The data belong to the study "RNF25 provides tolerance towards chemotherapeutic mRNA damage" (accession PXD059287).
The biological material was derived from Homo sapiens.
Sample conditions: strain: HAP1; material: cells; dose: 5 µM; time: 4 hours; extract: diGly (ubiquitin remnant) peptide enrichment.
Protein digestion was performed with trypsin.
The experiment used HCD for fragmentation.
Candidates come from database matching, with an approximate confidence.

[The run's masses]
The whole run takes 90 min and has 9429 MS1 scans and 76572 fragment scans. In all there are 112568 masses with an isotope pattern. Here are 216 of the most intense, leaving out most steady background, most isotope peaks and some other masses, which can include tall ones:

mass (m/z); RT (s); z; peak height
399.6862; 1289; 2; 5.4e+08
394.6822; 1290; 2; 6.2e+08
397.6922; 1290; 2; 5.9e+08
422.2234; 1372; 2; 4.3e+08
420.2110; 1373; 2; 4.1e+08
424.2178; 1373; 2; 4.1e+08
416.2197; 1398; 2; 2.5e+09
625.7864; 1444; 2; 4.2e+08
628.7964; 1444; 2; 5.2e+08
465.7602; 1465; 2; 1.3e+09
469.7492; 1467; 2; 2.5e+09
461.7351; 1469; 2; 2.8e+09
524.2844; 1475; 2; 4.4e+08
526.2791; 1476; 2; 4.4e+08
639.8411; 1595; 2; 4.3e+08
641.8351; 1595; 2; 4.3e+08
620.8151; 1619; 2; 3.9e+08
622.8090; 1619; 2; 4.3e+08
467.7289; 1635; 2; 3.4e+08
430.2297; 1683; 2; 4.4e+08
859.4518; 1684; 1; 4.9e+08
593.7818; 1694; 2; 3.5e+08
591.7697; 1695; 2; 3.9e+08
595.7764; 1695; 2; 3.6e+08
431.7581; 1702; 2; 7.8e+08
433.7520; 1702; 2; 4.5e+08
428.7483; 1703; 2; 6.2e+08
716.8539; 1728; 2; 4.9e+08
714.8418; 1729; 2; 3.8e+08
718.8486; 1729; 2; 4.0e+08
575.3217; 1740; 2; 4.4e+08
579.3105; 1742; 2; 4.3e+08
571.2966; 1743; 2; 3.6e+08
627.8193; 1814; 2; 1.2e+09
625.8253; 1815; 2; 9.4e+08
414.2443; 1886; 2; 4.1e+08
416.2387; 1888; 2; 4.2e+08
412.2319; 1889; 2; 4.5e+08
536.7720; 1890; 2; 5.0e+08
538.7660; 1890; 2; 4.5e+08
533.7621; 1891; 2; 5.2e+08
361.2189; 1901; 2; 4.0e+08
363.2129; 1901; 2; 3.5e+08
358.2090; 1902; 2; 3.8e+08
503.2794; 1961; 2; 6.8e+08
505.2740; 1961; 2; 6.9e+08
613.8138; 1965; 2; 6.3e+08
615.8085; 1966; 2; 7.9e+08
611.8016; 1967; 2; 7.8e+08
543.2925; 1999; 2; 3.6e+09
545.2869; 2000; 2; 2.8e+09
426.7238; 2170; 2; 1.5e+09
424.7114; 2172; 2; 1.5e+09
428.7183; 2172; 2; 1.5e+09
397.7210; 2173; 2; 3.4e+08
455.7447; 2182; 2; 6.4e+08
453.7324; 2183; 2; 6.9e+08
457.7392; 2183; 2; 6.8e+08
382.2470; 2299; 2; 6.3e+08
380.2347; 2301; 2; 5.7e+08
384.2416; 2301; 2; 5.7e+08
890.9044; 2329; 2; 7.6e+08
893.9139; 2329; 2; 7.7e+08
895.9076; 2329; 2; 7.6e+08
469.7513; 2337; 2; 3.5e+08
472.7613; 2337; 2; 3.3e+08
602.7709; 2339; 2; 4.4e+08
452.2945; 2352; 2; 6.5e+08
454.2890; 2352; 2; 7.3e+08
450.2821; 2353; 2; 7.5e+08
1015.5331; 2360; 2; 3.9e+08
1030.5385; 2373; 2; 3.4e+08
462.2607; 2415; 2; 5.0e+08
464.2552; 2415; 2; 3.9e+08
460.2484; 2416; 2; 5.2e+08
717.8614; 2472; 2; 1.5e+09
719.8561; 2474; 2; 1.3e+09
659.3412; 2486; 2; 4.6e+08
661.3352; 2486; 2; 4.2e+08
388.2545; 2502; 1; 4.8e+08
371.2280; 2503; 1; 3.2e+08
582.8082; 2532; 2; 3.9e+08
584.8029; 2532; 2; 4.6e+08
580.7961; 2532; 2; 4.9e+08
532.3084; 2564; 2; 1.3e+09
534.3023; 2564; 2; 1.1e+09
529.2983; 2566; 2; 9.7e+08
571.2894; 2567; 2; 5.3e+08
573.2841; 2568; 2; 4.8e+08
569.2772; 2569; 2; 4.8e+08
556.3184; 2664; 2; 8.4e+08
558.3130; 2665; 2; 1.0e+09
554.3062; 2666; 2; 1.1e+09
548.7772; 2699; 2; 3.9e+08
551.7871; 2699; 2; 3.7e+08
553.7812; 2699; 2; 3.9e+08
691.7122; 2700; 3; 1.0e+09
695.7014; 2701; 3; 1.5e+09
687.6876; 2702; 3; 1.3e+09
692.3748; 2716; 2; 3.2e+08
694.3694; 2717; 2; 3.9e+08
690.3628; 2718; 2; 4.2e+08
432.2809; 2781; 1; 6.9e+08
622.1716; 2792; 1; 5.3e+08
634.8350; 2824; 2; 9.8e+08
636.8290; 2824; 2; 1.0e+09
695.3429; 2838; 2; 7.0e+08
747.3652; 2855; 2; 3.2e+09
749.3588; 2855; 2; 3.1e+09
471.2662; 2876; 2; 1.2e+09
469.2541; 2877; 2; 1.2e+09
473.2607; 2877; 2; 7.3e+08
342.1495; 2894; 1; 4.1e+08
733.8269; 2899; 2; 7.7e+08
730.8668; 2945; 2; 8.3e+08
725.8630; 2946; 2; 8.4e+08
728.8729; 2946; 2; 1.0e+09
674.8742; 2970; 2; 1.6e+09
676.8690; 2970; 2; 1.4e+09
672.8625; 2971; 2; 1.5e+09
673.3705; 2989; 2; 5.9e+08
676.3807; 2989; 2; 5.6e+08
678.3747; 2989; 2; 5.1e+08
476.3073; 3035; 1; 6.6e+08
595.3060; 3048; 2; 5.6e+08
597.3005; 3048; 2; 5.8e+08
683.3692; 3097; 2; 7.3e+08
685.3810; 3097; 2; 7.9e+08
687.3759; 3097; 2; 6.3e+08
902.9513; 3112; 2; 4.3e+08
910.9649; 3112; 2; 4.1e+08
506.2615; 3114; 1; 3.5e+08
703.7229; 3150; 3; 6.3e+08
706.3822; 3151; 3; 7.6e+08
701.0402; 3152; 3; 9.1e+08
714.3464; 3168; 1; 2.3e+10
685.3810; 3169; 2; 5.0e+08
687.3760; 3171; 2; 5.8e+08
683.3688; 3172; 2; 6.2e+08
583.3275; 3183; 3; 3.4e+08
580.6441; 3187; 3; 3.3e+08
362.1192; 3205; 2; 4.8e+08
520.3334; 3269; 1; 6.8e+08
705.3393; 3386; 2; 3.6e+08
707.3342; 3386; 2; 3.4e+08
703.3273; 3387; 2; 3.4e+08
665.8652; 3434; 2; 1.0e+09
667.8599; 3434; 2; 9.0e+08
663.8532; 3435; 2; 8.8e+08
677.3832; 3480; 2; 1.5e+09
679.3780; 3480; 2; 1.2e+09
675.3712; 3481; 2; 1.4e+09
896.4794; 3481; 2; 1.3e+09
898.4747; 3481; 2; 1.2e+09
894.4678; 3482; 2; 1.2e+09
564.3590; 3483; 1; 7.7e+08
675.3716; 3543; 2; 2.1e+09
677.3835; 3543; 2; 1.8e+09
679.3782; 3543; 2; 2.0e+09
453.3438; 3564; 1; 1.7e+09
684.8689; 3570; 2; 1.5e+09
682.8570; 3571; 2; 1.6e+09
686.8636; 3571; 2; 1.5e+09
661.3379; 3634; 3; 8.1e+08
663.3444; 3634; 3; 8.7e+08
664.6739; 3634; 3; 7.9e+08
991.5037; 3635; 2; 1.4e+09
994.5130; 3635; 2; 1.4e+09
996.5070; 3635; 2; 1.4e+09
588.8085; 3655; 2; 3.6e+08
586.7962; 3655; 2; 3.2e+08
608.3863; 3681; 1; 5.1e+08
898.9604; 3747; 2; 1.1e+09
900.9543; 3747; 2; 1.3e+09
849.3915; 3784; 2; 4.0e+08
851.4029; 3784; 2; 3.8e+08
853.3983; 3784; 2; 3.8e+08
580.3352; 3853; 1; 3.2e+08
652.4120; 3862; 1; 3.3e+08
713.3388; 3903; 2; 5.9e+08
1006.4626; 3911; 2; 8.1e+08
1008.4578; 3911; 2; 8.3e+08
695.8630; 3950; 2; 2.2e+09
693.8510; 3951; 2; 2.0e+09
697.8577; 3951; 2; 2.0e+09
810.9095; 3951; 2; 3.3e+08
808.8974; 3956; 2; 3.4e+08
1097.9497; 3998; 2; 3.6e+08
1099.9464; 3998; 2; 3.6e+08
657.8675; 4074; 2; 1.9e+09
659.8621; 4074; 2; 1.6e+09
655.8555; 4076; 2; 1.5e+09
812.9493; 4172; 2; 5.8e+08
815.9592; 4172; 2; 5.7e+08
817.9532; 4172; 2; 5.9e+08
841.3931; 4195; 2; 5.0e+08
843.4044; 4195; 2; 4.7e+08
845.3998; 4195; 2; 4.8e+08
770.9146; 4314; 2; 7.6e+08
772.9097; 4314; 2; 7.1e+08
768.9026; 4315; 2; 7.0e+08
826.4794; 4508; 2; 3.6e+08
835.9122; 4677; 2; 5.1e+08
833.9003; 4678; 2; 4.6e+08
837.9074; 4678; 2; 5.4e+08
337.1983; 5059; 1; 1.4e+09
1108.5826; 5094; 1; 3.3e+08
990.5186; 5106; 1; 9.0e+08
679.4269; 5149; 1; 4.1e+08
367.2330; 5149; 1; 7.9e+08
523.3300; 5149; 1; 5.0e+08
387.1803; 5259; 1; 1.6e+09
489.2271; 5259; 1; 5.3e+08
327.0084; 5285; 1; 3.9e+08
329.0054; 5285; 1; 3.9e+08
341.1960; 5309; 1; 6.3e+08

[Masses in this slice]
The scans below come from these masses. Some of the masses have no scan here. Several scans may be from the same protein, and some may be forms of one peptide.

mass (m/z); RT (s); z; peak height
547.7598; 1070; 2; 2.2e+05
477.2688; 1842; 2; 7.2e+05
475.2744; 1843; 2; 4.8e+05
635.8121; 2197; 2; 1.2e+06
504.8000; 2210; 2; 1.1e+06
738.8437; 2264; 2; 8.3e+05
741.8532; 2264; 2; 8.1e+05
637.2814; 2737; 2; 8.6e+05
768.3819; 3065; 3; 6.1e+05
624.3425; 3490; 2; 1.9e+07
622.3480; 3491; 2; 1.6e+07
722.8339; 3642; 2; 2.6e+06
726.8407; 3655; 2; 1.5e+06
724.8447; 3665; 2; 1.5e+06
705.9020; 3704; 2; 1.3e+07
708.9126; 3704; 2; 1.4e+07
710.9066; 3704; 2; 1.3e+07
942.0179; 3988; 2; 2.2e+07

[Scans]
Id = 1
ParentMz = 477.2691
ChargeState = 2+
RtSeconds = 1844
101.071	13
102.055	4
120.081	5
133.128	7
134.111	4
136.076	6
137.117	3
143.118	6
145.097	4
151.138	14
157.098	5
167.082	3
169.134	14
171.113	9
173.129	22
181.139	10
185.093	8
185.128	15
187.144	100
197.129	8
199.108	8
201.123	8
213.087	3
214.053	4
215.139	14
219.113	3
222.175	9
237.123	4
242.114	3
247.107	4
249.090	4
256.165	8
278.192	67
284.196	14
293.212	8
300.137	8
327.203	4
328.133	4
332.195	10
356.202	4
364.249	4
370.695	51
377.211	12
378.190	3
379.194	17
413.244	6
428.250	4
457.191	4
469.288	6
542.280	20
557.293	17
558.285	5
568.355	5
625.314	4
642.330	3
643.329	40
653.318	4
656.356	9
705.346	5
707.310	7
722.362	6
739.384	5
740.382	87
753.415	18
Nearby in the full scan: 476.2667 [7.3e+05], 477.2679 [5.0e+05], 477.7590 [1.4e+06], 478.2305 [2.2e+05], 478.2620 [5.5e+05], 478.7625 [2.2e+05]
Fragment annotation:
y(1)	185.128
y(4)	428.250
y(5)	557.293
y(6)	656.356
y(7)	753.415
y(7)(2+)	377.211
b(2)	201.123
a(2)	173.129
imm(E)	102.055
Rank 1: TVPVEVGSR[+10.0083]
Estimated probability: 0.80
Protein: Bifunctional peptidase and arginyl-hydroxylase JMJD5 (KDM8, Q8N371), if the peptide is right

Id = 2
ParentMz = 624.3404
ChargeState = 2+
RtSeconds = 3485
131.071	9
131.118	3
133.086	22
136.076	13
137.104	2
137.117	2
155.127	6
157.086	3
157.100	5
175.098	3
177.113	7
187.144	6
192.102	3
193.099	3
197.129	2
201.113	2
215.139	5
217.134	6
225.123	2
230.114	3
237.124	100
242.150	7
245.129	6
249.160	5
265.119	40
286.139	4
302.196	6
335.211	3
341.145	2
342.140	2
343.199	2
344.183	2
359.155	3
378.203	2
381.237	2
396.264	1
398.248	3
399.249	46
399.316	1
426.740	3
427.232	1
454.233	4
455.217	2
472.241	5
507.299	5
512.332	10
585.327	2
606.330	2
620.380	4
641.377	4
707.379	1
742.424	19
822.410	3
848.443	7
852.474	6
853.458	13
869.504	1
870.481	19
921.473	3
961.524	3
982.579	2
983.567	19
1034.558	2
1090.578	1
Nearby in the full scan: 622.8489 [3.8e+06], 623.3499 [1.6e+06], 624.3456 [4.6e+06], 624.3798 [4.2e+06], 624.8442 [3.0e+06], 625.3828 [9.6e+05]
Fragment annotation:
y(1)	155.127
y(2)	302.196
y(3)	399.249
y(4)	512.332
y(5)	641.377
y(6)	742.424
y(7)	870.481
y(8)	983.567
b(2)	265.119
b(3)	378.203
y(1)-H2O	137.117
y(3)-H2O	381.237
y(7)-H2O	852.474
y(7)-NH3	853.458
y(7)-H2O(2+)	426.740
y(7)-NH3(2+)	427.232
a(2)	237.124
internal PF-CO	217.134
internal QT	230.114
internal IQ	242.150
internal PF	245.129
internal QTE-H2O	341.145
internal IQT	343.199
internal TEL	344.183
internal QTE	359.155
internal IQTE	472.241
imm(Y)	136.076
Rank 1: TYIQTELPFK[+8.0142]
Estimated probability: 0.99
Protein: Protein Wiz (WIZ, O95785)

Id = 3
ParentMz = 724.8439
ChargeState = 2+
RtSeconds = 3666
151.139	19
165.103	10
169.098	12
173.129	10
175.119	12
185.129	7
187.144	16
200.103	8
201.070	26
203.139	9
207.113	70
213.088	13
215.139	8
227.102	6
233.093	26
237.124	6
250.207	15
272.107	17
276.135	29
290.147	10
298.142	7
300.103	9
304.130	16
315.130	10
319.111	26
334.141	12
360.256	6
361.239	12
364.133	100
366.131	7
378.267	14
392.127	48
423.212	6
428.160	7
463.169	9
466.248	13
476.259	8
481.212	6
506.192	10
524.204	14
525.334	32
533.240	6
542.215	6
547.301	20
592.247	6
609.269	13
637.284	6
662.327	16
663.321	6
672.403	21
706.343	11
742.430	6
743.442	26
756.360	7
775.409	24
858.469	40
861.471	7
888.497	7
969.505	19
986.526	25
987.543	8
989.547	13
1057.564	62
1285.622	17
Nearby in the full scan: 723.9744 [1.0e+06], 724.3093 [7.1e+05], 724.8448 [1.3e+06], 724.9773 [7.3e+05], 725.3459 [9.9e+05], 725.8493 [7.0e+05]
Fragment annotation:
y(1)	151.139
y(2)	250.207
y(3)	378.267
y(4)	525.334
y(5)	672.403
y(6)	743.442
y(7)	858.469
y(8)	986.526
y(9)	1057.564
y(10)	1285.622
b(2)	392.127
b(3)	463.169
y(3)-H2O	360.256
y(3)-NH3	361.239
y(8)-NH3	969.505
a(2)	364.133
internal AQ	200.103
internal C[+125.0477]A-CO	272.107
internal FQ	276.135
internal C[+125.0477]A	300.103
internal AQD	315.130
internal DAF	334.141
internal C[+125.0477]AQ	428.160
internal DAFF	481.212
Rank 1: YC[+125.0477]AQDAFFQVK[+4.0251]
Estimated probability: 0.90
Protein: Delta(3,5)-Delta(2,4)-dienoyl-CoA isomerase, mitochondrial (ECH1, Q13011)

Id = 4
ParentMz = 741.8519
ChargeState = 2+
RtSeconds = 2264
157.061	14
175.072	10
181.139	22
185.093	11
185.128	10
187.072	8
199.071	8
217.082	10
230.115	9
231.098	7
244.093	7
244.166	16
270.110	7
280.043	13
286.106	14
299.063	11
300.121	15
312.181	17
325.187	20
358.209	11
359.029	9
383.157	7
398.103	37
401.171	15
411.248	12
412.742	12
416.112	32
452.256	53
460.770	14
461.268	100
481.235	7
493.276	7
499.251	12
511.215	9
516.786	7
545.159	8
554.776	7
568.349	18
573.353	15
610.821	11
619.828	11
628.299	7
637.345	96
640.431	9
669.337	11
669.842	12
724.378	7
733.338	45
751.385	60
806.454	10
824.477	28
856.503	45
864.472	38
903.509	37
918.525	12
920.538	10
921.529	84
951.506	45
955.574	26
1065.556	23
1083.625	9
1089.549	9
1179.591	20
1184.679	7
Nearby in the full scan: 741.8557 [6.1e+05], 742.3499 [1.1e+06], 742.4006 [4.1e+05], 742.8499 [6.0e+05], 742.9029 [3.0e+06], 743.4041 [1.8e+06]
Fragment annotation:
y(1)	181.139
y(2)	312.181
y(3)	411.248
y(5)	637.345
y(6)	751.385
y(7)	864.472
y(8)	951.506
y(9)	1065.556
y(10)	1179.591
b(2)	175.072
b(2)-H2O	157.061
b(3)-H2O	286.106
prec-NH3(2+)	733.338
internal LNP	325.187
Rank 1: SSENNSLNPEVMR[+6.0201]
Estimated probability: 0.99
Protein: Chromodomain Y-like protein (CDYL, Q9Y232)

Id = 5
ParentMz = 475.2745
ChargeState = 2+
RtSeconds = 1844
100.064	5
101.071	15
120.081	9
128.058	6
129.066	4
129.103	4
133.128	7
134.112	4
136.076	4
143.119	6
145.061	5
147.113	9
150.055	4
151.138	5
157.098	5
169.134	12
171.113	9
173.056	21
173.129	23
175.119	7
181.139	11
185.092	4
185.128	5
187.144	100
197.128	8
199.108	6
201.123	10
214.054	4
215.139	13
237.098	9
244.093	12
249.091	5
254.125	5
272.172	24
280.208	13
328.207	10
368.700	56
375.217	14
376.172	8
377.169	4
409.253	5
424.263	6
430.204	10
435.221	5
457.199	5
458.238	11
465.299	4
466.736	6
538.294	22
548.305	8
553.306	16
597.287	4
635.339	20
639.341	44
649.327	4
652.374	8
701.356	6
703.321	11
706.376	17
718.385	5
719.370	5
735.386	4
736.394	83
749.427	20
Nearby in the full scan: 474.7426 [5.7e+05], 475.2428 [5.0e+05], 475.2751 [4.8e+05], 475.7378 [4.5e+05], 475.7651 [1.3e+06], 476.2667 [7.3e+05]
Fragment annotation:
y(1)	181.139
y(4)	424.263
y(5)	553.306
y(6)	652.374
y(7)	749.427
y(7)(2+)	375.217
b(2)	201.123
a(2)	173.129
Rank 1: TVPVEVGSR[+6.0201]
Estimated probability: 0.80
Protein: Bifunctional peptidase and arginyl-hydroxylase JMJD5 (KDM8, Q8N371), if the peptide is right

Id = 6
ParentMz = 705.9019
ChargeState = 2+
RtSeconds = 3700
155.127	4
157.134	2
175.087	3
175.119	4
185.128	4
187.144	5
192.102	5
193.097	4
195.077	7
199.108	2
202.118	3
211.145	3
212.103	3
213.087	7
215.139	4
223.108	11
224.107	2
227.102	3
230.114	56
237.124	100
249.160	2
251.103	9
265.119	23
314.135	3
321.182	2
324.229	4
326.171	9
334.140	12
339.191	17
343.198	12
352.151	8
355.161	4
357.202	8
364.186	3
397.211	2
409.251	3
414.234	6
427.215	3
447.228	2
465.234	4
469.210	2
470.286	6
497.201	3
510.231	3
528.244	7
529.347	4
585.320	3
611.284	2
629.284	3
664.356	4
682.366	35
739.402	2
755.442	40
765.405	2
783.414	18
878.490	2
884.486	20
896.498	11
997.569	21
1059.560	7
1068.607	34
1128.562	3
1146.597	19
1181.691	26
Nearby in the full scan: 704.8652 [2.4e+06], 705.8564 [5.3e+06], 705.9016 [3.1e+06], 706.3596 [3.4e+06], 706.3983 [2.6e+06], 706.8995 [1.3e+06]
Fragment annotation:
y(1)	175.119
y(4)	529.347
y(6)	755.442
y(7)	884.486
y(8)	997.569
y(9)	1068.607
y(10)	1181.691
b(2)	230.114
b(3)	343.198
b(4)	414.234
b(2)-H2O	212.103
b(2)-NH3	213.087
b(3)-NH3	326.171
b(4)-NH3	397.211
a(2)	202.118
internal PEQ	355.161
Rank 1: TQIALEPEQILR
Estimated probability: 0.99
Protein: Programmed cell death protein 2 (PDCD2, Q16342)

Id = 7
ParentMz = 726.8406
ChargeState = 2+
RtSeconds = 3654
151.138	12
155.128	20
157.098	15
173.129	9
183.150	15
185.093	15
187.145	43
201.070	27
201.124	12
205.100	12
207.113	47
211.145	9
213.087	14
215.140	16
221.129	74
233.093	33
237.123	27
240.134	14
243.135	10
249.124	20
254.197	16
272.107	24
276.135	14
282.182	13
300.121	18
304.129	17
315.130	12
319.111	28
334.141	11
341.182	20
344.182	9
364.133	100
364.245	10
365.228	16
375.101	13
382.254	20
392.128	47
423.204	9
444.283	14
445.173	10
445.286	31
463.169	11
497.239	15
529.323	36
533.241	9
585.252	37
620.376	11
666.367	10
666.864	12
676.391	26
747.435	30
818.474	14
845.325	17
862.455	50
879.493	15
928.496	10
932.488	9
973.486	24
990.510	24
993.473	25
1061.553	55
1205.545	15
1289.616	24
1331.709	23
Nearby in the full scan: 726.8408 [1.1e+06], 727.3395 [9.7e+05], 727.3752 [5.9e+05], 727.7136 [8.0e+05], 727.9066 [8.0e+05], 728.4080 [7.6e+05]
Compared with scan 3, the neutral mass is about 3.99 Da heavier. Recurring here: that scan's b(2) and b(3). Shifted by that mass: that scan's y(1) to 155.128, y(2) to 254.197, y(3) to 382.254, y(4) to 529.323, y(5) to 676.391.
Fragment annotation:
y(1)	155.128
y(2)	254.197
y(3)	382.254
y(4)	529.323
y(5)	676.391
y(6)	747.435
y(7)	862.455
y(8)	990.510
y(9)	1061.553
y(10)	1289.616
b(2)	392.128
b(3)	463.169
y(3)-H2O	364.245
y(3)-NH3	365.228
y(8)-NH3	973.486
a(2)	364.133
internal AQD	315.130
internal DAF	334.141
internal FFQ	423.204
Rank 1: YC[+125.0477]AQDAFFQVK[+8.0142]
Estimated probability: 0.90
Protein: Delta(3,5)-Delta(2,4)-dienoyl-CoA isomerase, mitochondrial (ECH1, Q13011)

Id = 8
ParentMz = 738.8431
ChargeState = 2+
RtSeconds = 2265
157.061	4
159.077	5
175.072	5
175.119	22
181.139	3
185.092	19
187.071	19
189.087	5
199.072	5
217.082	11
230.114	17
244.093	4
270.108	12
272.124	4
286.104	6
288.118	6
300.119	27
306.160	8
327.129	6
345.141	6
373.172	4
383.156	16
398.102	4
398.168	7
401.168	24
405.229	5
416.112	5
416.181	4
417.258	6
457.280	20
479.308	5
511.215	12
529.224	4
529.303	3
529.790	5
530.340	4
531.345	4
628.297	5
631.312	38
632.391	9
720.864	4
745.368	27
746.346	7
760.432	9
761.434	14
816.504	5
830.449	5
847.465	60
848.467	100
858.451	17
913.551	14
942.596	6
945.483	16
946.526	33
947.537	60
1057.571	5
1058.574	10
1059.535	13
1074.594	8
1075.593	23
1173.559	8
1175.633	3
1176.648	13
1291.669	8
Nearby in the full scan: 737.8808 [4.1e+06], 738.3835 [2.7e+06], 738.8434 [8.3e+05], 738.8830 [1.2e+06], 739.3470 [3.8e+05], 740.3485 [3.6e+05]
Against scan 4, this peptide measures about 6.02 Da lighter. Shared peaks include scan 4's b(2). Moved by the same mass: scan 4's y(1) to 175.119, y(2) to 306.160, y(3) to 405.229, y(6) to 745.368, y(7) to 858.451.
Fragment annotation:
y(1)	175.119
y(2)	306.160
y(3)	405.229
y(6)	745.368
y(7)	858.451
y(8)	945.483
y(9)	1059.535
y(10)	1173.559
b(2)	175.072
b(2)-H2O	157.061
b(3)-H2O	286.104
Rank 1: SSENNSLNPEVMR
Estimated probability: 0.99
Protein: Chromodomain Y-like protein (CDYL, Q9Y232)

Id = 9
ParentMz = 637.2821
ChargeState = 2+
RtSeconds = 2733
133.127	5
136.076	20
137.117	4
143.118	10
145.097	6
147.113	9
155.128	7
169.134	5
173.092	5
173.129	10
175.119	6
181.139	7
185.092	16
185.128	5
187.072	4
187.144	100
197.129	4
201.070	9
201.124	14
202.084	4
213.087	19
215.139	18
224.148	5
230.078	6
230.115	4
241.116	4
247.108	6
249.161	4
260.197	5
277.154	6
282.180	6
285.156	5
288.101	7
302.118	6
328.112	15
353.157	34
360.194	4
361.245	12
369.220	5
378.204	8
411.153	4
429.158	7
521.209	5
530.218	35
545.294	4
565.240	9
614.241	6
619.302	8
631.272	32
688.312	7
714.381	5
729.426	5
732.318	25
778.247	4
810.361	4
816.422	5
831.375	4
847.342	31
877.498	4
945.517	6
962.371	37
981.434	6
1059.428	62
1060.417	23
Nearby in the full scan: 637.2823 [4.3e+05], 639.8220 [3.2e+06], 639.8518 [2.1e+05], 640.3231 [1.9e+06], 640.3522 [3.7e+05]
Fragment annotation:
y(1)	175.119
y(4)	631.272
y(5)	732.318
y(6)	847.342
y(7)	962.371
y(8)	1059.428
y(8)(2+)	530.218
b(2)	215.139
y(4)-NH3	614.241
y(8)-H2O(2+)	521.209
b(2)-H2O	197.129
a(2)	187.144
internal PD-CO	185.092
internal PD	213.087
internal PDD	328.112
Rank 1: TIPDDTPMC[+125.0477]R
Estimated probability: 0.90
Protein: Rapamycin-insensitive companion of mTOR (RICTOR, Q6R327)

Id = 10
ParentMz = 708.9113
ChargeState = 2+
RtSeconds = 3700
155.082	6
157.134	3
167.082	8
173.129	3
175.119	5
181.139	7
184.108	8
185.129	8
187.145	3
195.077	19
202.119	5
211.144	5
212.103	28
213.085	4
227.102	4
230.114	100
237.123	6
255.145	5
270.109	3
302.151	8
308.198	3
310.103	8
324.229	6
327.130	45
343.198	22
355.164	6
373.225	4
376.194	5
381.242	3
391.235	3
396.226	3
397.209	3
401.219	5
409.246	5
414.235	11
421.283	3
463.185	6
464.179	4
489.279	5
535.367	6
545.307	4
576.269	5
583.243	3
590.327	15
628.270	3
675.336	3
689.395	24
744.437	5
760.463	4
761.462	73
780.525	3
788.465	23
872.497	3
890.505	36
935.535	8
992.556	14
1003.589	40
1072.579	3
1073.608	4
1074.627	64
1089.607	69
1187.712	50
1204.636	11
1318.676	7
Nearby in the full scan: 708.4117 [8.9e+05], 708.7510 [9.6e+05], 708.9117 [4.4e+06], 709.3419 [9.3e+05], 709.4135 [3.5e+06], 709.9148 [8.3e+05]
Relative to scan 6, the neutral mass is about 6.02 Da heavier. Shared peaks include that scan's b(2), b(3) and b(4). Moved by the same mass: scan 6's y(1) to 181.139, y(4) to 535.367, y(6) to 761.462, y(7) to 890.505, y(8) to 1003.589.
Fragment annotation:
y(1)	181.139
y(4)	535.367
y(6)	761.462
y(7)	890.505
y(8)	1003.589
y(9)	1074.627
y(10)	1187.712
b(2)	230.114
b(3)	343.198
b(4)	414.235
y(6)-NH3	744.437
y(7)-H2O	872.497
b(2)-H2O	212.103
b(2)-NH3	213.085
b(4)-H2O	396.226
b(4)-NH3	397.209
a(2)	202.119
internal IA-CO	157.134
internal IA	185.129
internal EP	227.102
internal PEQ	355.164
Rank 1: TQIALEPEQILR[+6.0201]
Estimated probability: 0.99
Protein: Programmed cell death protein 2 (PDCD2, Q16342)

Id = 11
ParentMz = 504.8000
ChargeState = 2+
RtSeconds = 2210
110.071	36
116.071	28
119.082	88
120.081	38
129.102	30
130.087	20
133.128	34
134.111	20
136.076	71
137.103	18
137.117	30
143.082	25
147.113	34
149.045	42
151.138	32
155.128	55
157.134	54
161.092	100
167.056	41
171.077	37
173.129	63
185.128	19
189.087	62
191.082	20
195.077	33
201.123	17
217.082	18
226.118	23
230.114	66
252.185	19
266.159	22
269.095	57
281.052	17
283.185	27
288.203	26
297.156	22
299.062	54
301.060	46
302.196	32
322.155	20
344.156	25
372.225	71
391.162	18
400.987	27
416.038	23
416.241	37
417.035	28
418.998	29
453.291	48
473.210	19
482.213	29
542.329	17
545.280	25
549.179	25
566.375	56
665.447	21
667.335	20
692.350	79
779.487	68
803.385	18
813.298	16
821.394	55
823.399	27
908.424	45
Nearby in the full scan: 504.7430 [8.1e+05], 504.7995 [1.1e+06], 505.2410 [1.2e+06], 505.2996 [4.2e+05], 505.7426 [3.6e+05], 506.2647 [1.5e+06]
Fragment annotation:
y(1)	147.113
y(3)	372.225
y(5)	542.329
y(1)-H2O	129.102
y(1)-NH3	130.087
Rank 1: [-17.0265]-QK[+114.0429]LGIPQK
Estimated probability: 0.90
Protein: Protein MCM10 homolog (MCM10, Q7L590)

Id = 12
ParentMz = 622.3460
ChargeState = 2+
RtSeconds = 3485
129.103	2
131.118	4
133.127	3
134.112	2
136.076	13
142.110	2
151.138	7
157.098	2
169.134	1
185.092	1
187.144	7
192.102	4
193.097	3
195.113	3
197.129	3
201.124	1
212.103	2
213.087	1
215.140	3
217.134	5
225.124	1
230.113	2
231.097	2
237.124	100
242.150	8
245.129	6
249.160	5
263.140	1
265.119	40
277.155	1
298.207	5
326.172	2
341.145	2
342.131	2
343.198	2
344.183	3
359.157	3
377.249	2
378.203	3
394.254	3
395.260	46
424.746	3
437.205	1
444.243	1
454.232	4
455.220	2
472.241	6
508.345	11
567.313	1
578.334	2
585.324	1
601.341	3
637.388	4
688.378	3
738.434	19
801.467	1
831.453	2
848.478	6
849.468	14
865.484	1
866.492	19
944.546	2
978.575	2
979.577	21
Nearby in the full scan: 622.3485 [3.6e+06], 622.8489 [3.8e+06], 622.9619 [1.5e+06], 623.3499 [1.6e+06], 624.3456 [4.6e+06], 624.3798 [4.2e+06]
Compared with scan 2, the neutral mass is about 3.99 Da lighter. Shared peaks include scan 2's b(2) and b(3). Shifted by that mass: that scan's y(1) to 151.138, y(2) to 298.207, y(3) to 395.260, y(4) to 508.345, y(5) to 637.388.
Fragment annotation:
y(1)	151.138
y(2)	298.207
y(3)	395.260
y(4)	508.345
y(5)	637.388
y(6)	738.434
y(7)	866.492
y(8)	979.577
b(2)	265.119
b(3)	378.203
y(1)-H2O	133.127
y(1)-NH3	134.112
y(3)-H2O	377.249
y(7)-H2O	848.478
y(7)-NH3	849.468
y(7)-H2O(2+)	424.746
a(2)	237.124
internal QT-H2O	212.103
internal TE-H2O	213.087
internal PF-CO	217.134
internal QT	230.113
internal TE	231.097
internal IQ	242.150
internal PF	245.129
internal YI-CO	249.160
internal YI	277.155
internal TEL-H2O	326.172
internal QTE-H2O	341.145
internal IQT	343.198
internal TEL	344.183
internal QTE	359.157
internal IQTE	472.241
imm(Y)	136.076
Rank 1: TYIQTELPFK[+4.0251]
Estimated probability: 0.99
Protein: Protein Wiz (WIZ, O95785)

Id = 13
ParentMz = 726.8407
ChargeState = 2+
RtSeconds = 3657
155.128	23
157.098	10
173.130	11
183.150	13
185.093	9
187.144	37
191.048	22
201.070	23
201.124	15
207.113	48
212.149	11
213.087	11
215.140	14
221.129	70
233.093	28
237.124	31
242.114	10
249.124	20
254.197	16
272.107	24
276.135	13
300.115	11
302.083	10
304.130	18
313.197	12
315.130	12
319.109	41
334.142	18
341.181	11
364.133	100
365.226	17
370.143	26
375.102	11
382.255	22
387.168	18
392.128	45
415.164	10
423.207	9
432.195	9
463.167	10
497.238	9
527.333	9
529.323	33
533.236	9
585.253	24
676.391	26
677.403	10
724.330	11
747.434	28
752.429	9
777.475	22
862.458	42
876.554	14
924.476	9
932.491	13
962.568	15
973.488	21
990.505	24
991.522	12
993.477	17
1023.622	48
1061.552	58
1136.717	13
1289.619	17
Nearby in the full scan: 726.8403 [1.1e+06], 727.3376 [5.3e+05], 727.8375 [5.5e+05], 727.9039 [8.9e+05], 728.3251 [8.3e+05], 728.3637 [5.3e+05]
The same precursor as scan 7 and at about the same time. Shared peaks include scan 7's y(3), y(4), y(5), y(6), y(7), y(8), y(9) and y(10).
Fragment annotation:
y(1)	155.128
y(2)	254.197
y(3)	382.255
y(4)	529.323
y(5)	676.391
y(6)	747.434
y(7)	862.458
y(8)	990.505
y(9)	1061.552
y(10)	1289.619
b(2)	392.128
b(3)	463.167
y(3)-NH3	365.226
y(8)-NH3	973.488
a(2)	364.133
internal AQD	315.130
internal DAF	334.142
internal FFQ	423.207
Rank 1: YC[+125.0477]AQDAFFQVK[+8.0142]
Estimated probability: 0.90
Protein: Delta(3,5)-Delta(2,4)-dienoyl-CoA isomerase, mitochondrial (ECH1, Q13011)

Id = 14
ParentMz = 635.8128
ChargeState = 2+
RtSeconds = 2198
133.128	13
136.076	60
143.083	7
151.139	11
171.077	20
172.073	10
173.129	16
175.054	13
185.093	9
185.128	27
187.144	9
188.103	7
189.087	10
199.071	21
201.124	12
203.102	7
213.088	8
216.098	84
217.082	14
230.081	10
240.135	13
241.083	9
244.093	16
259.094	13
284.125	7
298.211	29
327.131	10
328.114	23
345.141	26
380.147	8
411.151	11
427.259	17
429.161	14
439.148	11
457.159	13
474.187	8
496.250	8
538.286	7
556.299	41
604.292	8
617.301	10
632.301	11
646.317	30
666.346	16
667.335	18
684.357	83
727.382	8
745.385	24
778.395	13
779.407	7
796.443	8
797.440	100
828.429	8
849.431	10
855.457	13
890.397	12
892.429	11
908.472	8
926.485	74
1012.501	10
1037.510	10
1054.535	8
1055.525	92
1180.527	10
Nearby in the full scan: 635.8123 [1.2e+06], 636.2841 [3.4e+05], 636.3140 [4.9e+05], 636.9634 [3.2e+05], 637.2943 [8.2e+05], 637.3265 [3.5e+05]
Fragment annotation:
y(1)	185.128
y(2)	298.211
y(3)	427.259
y(4)	556.299
y(5)	684.357
y(6)	797.440
y(7)	926.485
y(8)	1055.525
b(2)	216.098
b(3)	345.141
b(4)	474.187
y(4)-H2O	538.286
y(5)-H2O	666.346
y(5)-NH3	667.335
y(7)-H2O	908.472
y(8)-H2O	1037.510
b(2)-NH3	199.071
b(3)-H2O	327.131
b(3)-NH3	328.114
b(4)-NH3	457.159
a(2)	188.103
internal EE-H2O	241.083
internal NE	244.093
internal EE	259.094
Rank 1: TNEELQEELR[+10.0083]
Estimated probability: 0.99
Protein: Protein MCM10 homolog (MCM10, Q7L590)

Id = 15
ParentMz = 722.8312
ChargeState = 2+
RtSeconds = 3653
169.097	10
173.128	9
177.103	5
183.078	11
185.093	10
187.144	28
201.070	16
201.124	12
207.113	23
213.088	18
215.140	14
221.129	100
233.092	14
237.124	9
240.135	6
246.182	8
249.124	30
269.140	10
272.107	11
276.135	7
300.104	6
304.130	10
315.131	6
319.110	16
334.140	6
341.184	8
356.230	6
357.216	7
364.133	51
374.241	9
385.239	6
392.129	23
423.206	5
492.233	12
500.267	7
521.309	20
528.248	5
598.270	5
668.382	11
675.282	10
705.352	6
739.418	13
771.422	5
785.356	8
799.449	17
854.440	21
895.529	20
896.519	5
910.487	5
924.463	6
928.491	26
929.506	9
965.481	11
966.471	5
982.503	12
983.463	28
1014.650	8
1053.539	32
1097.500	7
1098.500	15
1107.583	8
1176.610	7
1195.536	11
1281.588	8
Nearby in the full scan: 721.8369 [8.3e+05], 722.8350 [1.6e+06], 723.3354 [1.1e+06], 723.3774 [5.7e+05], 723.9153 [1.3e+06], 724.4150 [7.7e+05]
Against scan 3, this peptide measures about 4.03 Da lighter. The peaks in common include that scan's b(2). Shifted by that mass: that scan's y(2) to 246.182, y(3) to 374.241, y(4) to 521.309, y(5) to 668.382, y(6) to 739.418.
Fragment annotation:
y(2)	246.182
y(3)	374.241
y(4)	521.309
y(5)	668.382
y(6)	739.418
y(7)	854.440
y(8)	982.503
y(9)	1053.539
y(10)	1281.588
b(2)	392.129
y(3)-H2O	356.230
y(3)-NH3	357.216
y(8)-NH3	965.481
a(2)	364.133
internal AQD	315.131
internal DAF	334.140
internal FFQ	423.206
Rank 1: YC[+125.0477]AQDAFFQVK
Estimated probability: 0.90
Protein: Delta(3,5)-Delta(2,4)-dienoyl-CoA isomerase, mitochondrial (ECH1, Q13011)

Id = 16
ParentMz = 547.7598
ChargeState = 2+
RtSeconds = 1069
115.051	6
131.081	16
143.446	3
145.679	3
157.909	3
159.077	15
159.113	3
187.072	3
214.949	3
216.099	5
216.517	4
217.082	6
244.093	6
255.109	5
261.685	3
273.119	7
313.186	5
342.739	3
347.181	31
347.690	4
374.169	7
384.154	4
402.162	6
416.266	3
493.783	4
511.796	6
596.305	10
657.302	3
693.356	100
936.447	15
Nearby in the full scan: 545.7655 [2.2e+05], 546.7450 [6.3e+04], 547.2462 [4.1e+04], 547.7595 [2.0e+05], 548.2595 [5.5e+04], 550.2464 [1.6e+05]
Fragment annotation:
y(3)	313.186
y(6)	596.305
y(7)	693.356
y(7)(2+)	347.181
y(10)	936.447
b(2)	159.077
b(3)	216.099
b(4)	273.119
b(5)	402.162
b(4)-H2O	255.109
b(5)-H2O	384.154
a(2)	131.081
a(5)	374.169
internal GG	115.051
internal GE	187.072
internal GGE	244.093
Rank 1: SAGGEPGPEAGR[+10.0083]
Estimated probability: 0.99
Protein: Protein Wiz (WIZ, O95785)

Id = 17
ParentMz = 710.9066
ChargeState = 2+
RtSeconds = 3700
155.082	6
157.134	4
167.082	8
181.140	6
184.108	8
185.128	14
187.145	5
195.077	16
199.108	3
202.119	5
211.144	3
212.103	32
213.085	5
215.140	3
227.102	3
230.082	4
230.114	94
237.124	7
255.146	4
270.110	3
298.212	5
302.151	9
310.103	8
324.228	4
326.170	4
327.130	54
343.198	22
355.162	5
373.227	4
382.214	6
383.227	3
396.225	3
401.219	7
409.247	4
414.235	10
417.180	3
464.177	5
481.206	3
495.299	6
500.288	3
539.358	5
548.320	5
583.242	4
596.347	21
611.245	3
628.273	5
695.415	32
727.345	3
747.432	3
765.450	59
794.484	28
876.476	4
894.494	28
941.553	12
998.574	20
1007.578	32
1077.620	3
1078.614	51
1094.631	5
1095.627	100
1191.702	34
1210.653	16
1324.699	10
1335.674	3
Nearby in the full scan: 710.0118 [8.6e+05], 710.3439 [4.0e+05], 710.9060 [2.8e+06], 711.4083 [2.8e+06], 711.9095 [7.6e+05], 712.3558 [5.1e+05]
Compared with scan 6, the neutral mass is about 10.01 Da heavier. The peaks in common include that scan's b(2), b(3) and b(4). Moved by the same mass: that scan's y(1) to 185.128, y(4) to 539.358, y(6) to 765.450, y(7) to 894.494, y(8) to 1007.578.
Fragment annotation:
y(1)	185.128
y(2)	298.212
y(4)	539.358
y(6)	765.450
y(6)(2+)	383.227
y(7)	894.494
y(8)	1007.578
y(9)	1078.614
y(10)	1191.702
b(2)	230.114
b(3)	343.198
b(4)	414.235
y(7)-H2O	876.476
b(2)-H2O	212.103
b(2)-NH3	213.085
b(3)-NH3	326.170
b(4)-H2O	396.225
a(2)	202.119
internal EP-CO	199.108
internal EP	227.102
internal PEQ	355.162
Rank 1: TQIALEPEQILR[+10.0083]
Estimated probability: 0.99
Protein: Programmed cell death protein 2 (PDCD2, Q16342)

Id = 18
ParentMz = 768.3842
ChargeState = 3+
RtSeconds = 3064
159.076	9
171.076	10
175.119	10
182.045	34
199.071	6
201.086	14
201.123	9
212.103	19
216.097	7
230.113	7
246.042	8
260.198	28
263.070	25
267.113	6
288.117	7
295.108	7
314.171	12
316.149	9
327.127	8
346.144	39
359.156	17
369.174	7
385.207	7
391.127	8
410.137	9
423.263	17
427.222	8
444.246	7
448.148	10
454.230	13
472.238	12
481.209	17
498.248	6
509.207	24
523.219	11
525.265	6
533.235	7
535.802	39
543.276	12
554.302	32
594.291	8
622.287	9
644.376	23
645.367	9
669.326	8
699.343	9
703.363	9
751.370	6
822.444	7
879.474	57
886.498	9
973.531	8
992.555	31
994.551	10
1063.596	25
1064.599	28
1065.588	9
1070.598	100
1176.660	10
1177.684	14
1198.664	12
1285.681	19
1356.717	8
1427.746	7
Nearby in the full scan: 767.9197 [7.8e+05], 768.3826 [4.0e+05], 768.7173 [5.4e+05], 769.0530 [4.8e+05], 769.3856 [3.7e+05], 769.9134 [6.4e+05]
Fragment annotation:
y(1)	175.119
y(6)	644.376
y(7)	886.498
y(8)	973.531
y(9)	1070.598
y(9)(2+)	535.802
y(10)	1198.664
y(11)	1285.681
y(12)	1356.717
y(13)	1427.746
b(2)	263.070
b(3)	391.127
b(4)	448.148
y(6)-NH3(2+)	314.171
b(2)-CH4SO	199.071
b(3)-CH4SO	327.127
internal AAS-H2O	212.103
internal AAS	230.113
internal SLD	316.149
Rank 1: DM[+15.9949]QGLSLDAASQPSK[+114.0429]GGLLER
Estimated probability: 0.99
Protein: Multivesicular body subunit 12A (MVB12A, Q96EY5)

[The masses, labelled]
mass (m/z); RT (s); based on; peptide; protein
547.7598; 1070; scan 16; SAGGEPGPEAGR[+10.0083]; WIZ
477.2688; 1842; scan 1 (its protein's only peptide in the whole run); TVPVEVGSR[+10.0083] (uncertain); KDM8, if the peptide is right (rests on one peptide)
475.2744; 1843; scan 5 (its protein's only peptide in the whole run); TVPVEVGSR[+6.0201] (uncertain); KDM8, if the peptide is right (rests on one peptide)
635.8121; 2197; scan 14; TNEELQEELR[+10.0083]; MCM10
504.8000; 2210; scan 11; [-17.0265]-QK[+114.0429]LGIPQK; MCM10
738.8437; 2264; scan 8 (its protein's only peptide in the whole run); SSENNSLNPEVMR; CDYL (rests on one peptide)
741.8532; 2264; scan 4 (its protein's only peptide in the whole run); SSENNSLNPEVMR[+6.0201]; CDYL (rests on one peptide)
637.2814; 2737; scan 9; TIPDDTPMC[+125.0477]R; RICTOR
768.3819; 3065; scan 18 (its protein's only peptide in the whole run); DM[+15.9949]QGLSLDAASQPSK[+114.0429]GGLLER; MVB12A (rests on one peptide)
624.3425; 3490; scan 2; TYIQTELPFK[+8.0142]; WIZ
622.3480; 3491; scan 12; TYIQTELPFK[+4.0251]; WIZ
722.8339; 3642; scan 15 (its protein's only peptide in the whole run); YC[+125.0477]AQDAFFQVK; ECH1 (rests on one peptide)
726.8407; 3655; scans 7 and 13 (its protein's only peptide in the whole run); YC[+125.0477]AQDAFFQVK[+8.0142]; ECH1 (rests on one peptide)
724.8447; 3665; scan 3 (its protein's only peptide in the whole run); YC[+125.0477]AQDAFFQVK[+4.0251]; ECH1 (rests on one peptide)
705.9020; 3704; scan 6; TQIALEPEQILR; PDCD2
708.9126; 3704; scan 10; TQIALEPEQILR[+6.0201]; PDCD2
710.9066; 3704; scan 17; TQIALEPEQILR[+10.0083]; PDCD2
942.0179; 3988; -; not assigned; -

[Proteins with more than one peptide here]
- Scans 2, 12 and 16: 2 peptides of Protein Wiz (WIZ, O95785). These scans cover residues 1373-1382 and 1494-1505 of its 1651 residues.
- Scans 11 and 14: 2 peptides of Protein MCM10 homolog (MCM10, Q7L590). These scans cover residues 111-120 and 504-511 of its 875 residues.